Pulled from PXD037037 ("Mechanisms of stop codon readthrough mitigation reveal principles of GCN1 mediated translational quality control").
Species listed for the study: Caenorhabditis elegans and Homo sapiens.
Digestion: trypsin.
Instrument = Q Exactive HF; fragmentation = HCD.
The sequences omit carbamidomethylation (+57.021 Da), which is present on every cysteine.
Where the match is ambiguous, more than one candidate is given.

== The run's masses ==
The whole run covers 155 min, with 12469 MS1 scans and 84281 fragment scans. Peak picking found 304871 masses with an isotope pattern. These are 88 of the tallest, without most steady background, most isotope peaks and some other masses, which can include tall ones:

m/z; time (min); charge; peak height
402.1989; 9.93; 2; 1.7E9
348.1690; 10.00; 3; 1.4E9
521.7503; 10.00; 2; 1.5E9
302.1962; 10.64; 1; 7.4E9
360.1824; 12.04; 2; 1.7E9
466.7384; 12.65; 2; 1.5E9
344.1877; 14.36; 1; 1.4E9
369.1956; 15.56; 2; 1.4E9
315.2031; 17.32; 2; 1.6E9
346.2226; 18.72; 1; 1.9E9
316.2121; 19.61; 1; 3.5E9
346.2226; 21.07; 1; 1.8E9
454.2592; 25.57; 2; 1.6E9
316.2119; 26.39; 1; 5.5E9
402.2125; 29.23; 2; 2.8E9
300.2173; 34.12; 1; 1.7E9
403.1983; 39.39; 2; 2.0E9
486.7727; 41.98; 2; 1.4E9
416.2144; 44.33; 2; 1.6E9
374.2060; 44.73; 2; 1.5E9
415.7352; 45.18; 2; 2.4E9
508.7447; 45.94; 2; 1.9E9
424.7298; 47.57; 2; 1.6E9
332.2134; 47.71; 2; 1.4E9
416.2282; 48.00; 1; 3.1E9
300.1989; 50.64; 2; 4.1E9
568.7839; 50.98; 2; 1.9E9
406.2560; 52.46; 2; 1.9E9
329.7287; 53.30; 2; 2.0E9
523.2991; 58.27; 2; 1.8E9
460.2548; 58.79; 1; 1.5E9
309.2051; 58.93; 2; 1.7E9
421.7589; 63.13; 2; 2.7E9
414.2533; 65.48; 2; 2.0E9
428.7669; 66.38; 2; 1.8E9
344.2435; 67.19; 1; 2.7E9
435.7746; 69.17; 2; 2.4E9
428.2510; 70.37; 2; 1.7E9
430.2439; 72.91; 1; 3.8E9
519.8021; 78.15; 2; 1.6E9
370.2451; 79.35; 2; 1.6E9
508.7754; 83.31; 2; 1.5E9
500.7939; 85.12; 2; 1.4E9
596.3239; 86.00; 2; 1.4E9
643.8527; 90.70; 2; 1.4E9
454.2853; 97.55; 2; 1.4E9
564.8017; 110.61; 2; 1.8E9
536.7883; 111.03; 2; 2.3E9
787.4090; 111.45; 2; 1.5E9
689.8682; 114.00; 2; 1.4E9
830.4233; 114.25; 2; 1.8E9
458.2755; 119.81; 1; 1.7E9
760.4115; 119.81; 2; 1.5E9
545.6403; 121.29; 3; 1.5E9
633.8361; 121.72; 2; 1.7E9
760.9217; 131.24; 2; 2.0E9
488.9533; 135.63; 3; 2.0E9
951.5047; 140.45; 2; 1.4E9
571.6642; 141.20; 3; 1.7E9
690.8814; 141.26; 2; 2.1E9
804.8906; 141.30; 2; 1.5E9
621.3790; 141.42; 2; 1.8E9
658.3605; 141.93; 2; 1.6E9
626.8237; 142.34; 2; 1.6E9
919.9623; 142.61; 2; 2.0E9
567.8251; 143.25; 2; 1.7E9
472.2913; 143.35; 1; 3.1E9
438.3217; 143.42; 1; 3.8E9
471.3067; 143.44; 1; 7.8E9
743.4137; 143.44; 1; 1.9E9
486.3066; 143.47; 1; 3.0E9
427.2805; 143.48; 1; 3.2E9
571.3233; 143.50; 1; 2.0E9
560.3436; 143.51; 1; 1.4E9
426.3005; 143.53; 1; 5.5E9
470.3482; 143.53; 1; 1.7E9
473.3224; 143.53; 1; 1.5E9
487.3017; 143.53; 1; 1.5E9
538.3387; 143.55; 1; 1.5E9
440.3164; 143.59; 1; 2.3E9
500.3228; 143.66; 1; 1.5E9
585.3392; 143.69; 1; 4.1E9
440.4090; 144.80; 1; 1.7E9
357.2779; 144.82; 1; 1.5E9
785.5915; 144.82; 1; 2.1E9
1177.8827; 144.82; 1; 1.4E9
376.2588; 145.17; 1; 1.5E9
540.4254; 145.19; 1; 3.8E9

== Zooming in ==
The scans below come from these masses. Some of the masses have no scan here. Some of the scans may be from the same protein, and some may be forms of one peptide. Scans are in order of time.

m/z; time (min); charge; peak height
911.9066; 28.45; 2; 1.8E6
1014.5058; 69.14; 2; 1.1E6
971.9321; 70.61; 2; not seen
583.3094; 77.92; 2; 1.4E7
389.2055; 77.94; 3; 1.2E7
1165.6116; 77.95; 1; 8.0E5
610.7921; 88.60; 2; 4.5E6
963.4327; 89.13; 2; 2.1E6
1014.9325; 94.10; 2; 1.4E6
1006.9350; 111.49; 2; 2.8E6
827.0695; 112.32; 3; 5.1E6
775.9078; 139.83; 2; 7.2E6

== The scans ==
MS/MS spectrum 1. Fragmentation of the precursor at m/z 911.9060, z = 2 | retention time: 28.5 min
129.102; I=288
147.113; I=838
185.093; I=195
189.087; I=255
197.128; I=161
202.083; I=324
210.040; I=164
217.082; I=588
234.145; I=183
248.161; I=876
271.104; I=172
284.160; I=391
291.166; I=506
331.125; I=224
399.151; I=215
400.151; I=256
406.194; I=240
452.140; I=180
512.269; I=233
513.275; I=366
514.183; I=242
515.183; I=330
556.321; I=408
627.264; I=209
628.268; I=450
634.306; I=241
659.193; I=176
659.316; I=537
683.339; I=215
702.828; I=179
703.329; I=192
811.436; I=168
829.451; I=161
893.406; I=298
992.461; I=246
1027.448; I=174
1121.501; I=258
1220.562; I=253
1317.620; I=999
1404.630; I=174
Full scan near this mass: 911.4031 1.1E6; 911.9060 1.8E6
Explained peaks: y1 at 147.113, y2 at 234.145, y3 at 291.166, y4 at 406.194, y6 at 634.306, y9 at 992.461, y10 at 1121.501, y11 at 1220.562, y12 at 1317.620, y12²⁺ at 659.316, y13²⁺ at 702.828, b2 at 217.082, b3 at 331.125, y1-H2O at 129.102, b4-H2O at 400.151, a2 at 189.087, int. SP at 185.093, int. PV at 197.128, int. NS at 202.083, int. SPV at 284.160, y13²⁺ isotope at 703.329
Possible identities:
1. SENSSPVEDKDEVDGSK as its M+1 isotope 99%

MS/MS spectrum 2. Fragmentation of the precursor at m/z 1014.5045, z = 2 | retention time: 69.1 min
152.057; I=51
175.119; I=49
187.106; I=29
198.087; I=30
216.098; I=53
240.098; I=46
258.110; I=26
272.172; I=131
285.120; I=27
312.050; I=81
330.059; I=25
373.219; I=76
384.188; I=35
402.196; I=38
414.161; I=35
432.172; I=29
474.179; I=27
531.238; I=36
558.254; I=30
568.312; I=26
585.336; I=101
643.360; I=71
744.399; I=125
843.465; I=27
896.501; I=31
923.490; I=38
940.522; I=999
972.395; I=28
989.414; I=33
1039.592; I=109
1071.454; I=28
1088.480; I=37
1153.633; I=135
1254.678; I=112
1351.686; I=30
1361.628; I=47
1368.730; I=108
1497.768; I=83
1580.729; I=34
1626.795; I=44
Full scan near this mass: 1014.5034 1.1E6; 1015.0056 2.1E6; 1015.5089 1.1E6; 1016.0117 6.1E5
Explained peaks: y1 at 175.119, y2 at 272.172, y3 at 373.219, y6 at 643.360, y7 at 744.399, y8 at 843.465, y9 at 940.522, y10 at 1039.592, y11 at 1153.633, y12 at 1254.678, y13 at 1368.730, y14 at 1497.768, y15 at 1626.795, b2 at 187.106, b4 at 402.196, b5 at 531.238, b9 at 989.414, b10 at 1088.480, y5-H2O at 568.312, y9-NH3 at 923.490, y13-NH3 at 1351.686, b4-H2O at 384.188, b9-NH3 at 972.395, b10-NH3 at 1071.454, int. NT-H2O at 198.087, int. NT at 216.098, int. SNTE at 432.172, int. NTEE at 474.179
Possible identities:
1. VSNTEENTNVPVTGNVTPR 99%

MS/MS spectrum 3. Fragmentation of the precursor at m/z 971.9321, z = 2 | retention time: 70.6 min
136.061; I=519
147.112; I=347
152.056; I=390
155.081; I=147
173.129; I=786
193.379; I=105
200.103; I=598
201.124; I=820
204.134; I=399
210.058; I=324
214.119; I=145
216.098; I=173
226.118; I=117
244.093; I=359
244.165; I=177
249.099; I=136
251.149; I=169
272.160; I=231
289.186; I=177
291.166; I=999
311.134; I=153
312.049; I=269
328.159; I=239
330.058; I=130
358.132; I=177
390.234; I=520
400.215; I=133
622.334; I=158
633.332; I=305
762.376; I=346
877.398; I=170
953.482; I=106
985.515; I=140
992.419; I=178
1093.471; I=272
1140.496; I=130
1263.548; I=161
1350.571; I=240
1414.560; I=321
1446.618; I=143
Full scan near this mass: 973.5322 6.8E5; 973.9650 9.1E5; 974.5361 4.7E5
Explained peaks: y1 at 147.112, y2 at 204.134, y3 at 291.166, y4 at 390.234, y6 at 633.332, y7 at 762.376, y8 at 877.398, y9 at 992.419, y10 at 1093.471, y13 at 1414.560, b2 at 201.124, b3 at 272.160, b4 at 400.215, y12-CH4SO at 1263.548, y13-CH4SO at 1350.571, a2 at 173.129, a3 at 244.165, int. AQ at 200.103, int. QS at 216.098, int. AQQ at 328.159
Possible identities:
1. SLAQQSSM(ox)TDDEGWVSGK as its M+1 isotope 99%

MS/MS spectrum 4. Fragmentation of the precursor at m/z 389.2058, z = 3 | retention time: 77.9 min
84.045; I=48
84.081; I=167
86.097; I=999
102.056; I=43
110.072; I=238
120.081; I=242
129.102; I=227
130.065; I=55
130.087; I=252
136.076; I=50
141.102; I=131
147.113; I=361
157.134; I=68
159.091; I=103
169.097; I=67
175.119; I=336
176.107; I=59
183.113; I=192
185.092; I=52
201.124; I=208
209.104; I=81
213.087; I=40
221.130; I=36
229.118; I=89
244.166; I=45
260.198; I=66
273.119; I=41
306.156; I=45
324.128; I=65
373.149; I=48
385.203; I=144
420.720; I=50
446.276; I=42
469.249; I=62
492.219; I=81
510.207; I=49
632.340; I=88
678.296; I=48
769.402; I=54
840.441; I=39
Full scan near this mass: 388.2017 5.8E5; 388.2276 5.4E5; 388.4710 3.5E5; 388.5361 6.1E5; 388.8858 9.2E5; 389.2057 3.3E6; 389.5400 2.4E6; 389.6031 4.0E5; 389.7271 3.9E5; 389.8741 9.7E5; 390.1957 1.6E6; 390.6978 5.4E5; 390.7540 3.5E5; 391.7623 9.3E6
Explained peaks: y1 at 147.113, y2 at 260.198, y3 at 446.276, y5 at 632.340, y6 at 769.402, y6²⁺ at 385.203, y7 at 840.441, y7²⁺ at 420.720, y8²⁺ at 469.249, b2 at 229.118, y1-H2O at 129.102, y1-NH3 at 130.087, a2 at 201.124, int. PA-CO at 141.102, int. PA at 169.097, int. DP-CO at 185.092, int. AH at 209.104, int. DP at 213.087, int. PAH at 306.156, int. HAD at 324.128, int. ADW at 373.149, int. PAHAD at 492.219, int. HADW at 510.207, int. PAHADW at 678.296, Imm-K-NH3 at 84.081, Imm-L/I at 86.097, Imm-H at 110.072, Imm-W at 159.091
Possible identities:
1. LDPAHADWIK 99%

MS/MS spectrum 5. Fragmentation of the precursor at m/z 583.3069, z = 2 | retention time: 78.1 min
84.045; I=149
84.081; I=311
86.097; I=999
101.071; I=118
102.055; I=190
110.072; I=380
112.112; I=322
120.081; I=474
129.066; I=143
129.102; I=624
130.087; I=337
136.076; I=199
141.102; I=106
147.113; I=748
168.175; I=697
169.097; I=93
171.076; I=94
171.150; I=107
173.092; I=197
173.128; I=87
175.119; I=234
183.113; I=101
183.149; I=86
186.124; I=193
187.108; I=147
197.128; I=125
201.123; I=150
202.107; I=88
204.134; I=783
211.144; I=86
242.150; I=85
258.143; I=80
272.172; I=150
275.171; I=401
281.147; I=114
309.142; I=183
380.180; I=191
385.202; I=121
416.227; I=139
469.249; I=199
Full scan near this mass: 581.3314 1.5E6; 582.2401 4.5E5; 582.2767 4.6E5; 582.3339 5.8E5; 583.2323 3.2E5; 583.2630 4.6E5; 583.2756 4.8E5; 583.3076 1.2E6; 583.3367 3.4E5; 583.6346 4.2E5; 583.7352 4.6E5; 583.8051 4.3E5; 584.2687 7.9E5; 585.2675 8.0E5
Same neutral mass as scan 4, in a different charge state and at about the same time. Recurring here: that scan's y1, y6²⁺ and y8²⁺.
Explained peaks: y1 at 147.113, y6²⁺ at 385.202, y8²⁺ at 469.249, y1-H2O at 129.102, y1-NH3 at 130.087, a2 at 201.123, Imm-K-NH3 at 84.081, Imm-L/I at 86.097, Imm-H at 110.072
Possible identities:
1. LDPAHADWIK 90%

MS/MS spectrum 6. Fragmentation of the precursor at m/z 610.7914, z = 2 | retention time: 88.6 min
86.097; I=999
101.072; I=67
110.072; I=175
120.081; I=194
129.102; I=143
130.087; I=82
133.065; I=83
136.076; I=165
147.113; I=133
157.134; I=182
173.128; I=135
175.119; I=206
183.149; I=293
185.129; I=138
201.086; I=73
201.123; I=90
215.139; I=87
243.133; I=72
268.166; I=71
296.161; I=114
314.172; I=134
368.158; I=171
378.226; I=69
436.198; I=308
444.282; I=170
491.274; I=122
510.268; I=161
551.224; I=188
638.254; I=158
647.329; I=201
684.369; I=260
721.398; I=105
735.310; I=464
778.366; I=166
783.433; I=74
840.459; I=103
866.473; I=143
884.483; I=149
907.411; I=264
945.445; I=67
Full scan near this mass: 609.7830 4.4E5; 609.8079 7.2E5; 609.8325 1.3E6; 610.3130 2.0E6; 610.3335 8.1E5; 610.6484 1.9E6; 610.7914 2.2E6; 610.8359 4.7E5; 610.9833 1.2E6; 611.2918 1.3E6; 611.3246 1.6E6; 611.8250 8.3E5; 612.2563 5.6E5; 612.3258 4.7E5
Explained peaks: y1 at 175.119, y4 at 510.268, y5 at 647.329, y6 at 778.366, y7 at 907.411, b2 at 201.086, b3 at 314.172, b3-H2O at 296.161, Imm-L/I at 86.097, Imm-H at 110.072, Imm-F at 120.081
Possible identities:
1. (ac)-ASIEMHSFTR 99%
Another precursor seems to contribute: IGRIEDVTPIPSDCTR, 3+, precursor 610.31. Ions: y3 at 436.198, y4 at 551.224, y5 at 638.254, b6 at 684.369, y6 at 735.310, b7 at 783.433, b8 at 884.483, y8 at 945.445

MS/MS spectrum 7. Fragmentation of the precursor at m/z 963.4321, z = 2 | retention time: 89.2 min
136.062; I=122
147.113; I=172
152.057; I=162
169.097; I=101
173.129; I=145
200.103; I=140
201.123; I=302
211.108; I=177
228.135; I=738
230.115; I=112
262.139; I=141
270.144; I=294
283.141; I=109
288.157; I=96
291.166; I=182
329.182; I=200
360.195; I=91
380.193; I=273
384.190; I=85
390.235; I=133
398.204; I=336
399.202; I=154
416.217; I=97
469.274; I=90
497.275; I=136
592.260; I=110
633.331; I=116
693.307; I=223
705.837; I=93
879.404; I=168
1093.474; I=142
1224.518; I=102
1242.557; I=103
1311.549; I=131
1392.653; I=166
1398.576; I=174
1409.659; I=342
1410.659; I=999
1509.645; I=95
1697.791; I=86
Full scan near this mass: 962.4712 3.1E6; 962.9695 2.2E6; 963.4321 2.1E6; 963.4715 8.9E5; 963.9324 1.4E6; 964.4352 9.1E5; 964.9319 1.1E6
Explained peaks: y1 at 147.113, y3 at 291.166, y4 at 390.235, y6 at 633.331, y10 at 1093.474, y11 at 1224.518, y12 at 1311.549, y13 at 1398.576, b2 at 201.123, a2 at 173.129
Possible identities:
1. SLAQQSSMTDDEGWVSGK 98%

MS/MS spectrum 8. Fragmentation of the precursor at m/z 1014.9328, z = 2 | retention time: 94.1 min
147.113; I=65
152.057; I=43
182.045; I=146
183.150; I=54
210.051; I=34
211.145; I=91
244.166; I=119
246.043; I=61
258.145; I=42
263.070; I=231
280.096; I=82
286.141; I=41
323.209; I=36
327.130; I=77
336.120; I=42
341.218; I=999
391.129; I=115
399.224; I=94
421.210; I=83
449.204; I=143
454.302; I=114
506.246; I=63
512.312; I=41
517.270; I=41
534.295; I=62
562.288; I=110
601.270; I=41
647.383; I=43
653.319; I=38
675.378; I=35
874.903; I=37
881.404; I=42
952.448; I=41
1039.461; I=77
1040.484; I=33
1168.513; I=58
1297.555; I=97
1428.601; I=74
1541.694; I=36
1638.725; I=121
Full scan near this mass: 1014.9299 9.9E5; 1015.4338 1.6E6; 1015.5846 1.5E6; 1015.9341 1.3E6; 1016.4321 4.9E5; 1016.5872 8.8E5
Explained peaks: y1 at 147.113, y4 at 506.246, y5 at 653.319, y7 at 881.404, y8 at 952.448, y9 at 1039.461, y10 at 1168.513, y11 at 1297.555, y12 at 1428.601, y13 at 1541.694, y14 at 1638.725, b2 at 263.070, b3 at 391.129, b5 at 601.270, y2-H2O at 258.145, y15-H2O²⁺ at 874.903, b3-CH4SO at 327.130
Possible identities:
1. DM(ox)QPLMEESANNFTEEK 99%

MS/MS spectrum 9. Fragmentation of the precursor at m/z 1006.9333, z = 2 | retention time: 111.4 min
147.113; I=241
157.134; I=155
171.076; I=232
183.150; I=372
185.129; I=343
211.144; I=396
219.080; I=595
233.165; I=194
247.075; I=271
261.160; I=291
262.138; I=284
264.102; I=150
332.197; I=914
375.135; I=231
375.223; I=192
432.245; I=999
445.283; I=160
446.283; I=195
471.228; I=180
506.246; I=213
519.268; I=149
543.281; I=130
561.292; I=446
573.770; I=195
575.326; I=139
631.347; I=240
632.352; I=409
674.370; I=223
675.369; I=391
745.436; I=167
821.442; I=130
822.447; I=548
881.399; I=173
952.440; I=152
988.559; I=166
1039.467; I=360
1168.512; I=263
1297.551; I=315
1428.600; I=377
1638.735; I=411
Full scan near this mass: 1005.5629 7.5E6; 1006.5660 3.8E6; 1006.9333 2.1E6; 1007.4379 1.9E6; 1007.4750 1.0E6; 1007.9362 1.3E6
Relative to scan 8, this peptide measures about 16.00 Da lighter. Shared peaks include that scan's y4, y7, y8, y9, y10, y11, y12 and y14. Shifted by that mass: that scan's b2 to 247.075, b3 to 375.135.
Explained peaks: y1 at 147.113, y4 at 506.246, y7 at 881.399, y8 at 952.440, y9 at 1039.467, y10 at 1168.512, y11 at 1297.551, y12 at 1428.600, y14 at 1638.735, b2 at 247.075, b3 at 375.135, a2 at 219.080, int. PLME at 471.228
Possible identities:
1. DMQPLMEESANNFTEEK 99%

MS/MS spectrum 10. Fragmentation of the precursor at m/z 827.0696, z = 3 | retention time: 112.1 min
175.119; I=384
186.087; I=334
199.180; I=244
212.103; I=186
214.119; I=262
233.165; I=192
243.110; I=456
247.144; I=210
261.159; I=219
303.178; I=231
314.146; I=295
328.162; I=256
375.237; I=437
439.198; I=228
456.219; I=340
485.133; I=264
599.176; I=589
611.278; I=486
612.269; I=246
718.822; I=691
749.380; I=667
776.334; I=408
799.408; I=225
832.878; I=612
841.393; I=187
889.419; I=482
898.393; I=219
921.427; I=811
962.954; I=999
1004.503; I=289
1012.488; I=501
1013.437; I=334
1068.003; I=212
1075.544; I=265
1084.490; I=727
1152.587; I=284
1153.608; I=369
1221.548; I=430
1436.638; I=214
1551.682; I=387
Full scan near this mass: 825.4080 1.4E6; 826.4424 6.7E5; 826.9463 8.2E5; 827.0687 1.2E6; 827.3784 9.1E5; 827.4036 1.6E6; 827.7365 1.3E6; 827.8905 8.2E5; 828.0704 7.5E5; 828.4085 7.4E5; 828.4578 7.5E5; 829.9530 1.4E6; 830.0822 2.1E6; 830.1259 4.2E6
Explained peaks: y1 at 175.119, y3 at 375.237, y7 at 749.380, y9 at 921.427, y10 at 1084.490, y11 at 1221.548, y11²⁺ at 611.278, y14 at 1436.638, y14²⁺ at 718.822, y15²⁺ at 776.334, y16²⁺ at 832.878, y17²⁺ at 889.419, y18²⁺ at 962.954, y19²⁺ at 1012.488, b3 at 214.119, b4 at 328.162, b5 at 456.219, y20-NH3²⁺ at 1068.003, int. AN at 186.087, int. FL-CO at 233.165, int. NQ at 243.110, int. VF at 247.144, int. FL at 261.159, int. ANQ at 314.146
Possible identities:
1. AAANQVFLLDSGAHYGDGTTDVTR 99%

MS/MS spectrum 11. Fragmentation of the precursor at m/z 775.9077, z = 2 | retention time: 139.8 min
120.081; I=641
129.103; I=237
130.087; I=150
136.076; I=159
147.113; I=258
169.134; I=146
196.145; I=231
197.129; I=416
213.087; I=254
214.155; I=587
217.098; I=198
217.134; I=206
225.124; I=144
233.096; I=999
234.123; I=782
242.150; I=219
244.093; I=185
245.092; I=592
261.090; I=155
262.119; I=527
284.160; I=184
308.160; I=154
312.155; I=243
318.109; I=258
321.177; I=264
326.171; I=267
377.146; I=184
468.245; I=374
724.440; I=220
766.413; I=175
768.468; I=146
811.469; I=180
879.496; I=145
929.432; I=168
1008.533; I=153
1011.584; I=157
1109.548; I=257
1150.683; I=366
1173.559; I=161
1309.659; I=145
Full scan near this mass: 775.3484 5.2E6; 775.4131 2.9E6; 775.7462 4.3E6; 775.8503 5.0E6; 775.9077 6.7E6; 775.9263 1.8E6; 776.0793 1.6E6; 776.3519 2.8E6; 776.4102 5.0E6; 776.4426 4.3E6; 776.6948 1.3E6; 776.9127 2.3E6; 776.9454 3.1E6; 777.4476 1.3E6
Explained peaks: y1 at 147.113, y3 at 321.177, y4 at 468.245, y7 at 766.413, y8 at 879.496, y9 at 1008.533, y12 at 1309.659, b2 at 242.150, y1-H2O at 129.103, y1-NH3 at 130.087, b2-NH3 at 225.124, b3-NH3 at 326.171, a2 at 214.155, Imm-F at 120.081
Possible identities:
1. QLTAEELNAIFSSK 99%

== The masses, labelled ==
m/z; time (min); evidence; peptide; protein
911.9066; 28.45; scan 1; SENSSPVEDKDEVDGSK as its M+1 isotope; ANK_REP_REGION domain-containing protein (A0A8S4SL88)
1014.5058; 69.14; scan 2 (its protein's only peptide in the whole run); VSNTEENTNVPVTGNVTPR; era-1 (rests on one peptide)
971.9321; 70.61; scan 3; SLAQQSSM(ox)TDDEGWVSGK as its M+1 isotope; ANK_REP_REGION domain-containing protein (A0A8S4SL88)
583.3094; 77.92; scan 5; LDPAHADWIK; ndrr-1
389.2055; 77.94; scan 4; LDPAHADWIK; ndrr-1
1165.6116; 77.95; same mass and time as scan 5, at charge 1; LDPAHADWIK; ndrr-1
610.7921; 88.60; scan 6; (ac)-ASIEMHSFTR; ndrr-1
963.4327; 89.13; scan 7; SLAQQSSMTDDEGWVSGK; ANK_REP_REGION domain-containing protein (A0A8S4SL88)
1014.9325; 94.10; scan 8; DM(ox)QPLMEESANNFTEEK; ndrr-1
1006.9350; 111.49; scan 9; DMQPLMEESANNFTEEK; ndrr-1
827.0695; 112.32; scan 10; AAANQVFLLDSGAHYGDGTTDVTR; app-1
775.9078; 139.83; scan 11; QLTAEELNAIFSSK; ANK_REP_REGION domain-containing protein (A0A8S4SL88)

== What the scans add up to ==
- Scans 1, 3, 7 and 11: 3 peptides of ANK_REP_REGION domain-containing protein (CELE_T07C4.3, A0A8S4SL88). These scans cover residues 79-92, 195-212 and 216-232 of its 651 residues.
- Scans 4, 5, 6, 8 and 9: 3 peptides of Protein NDRG3 (ndrr-1, Q9U283). These scans cover residues 2-28 and 274-283 of its 343 residues.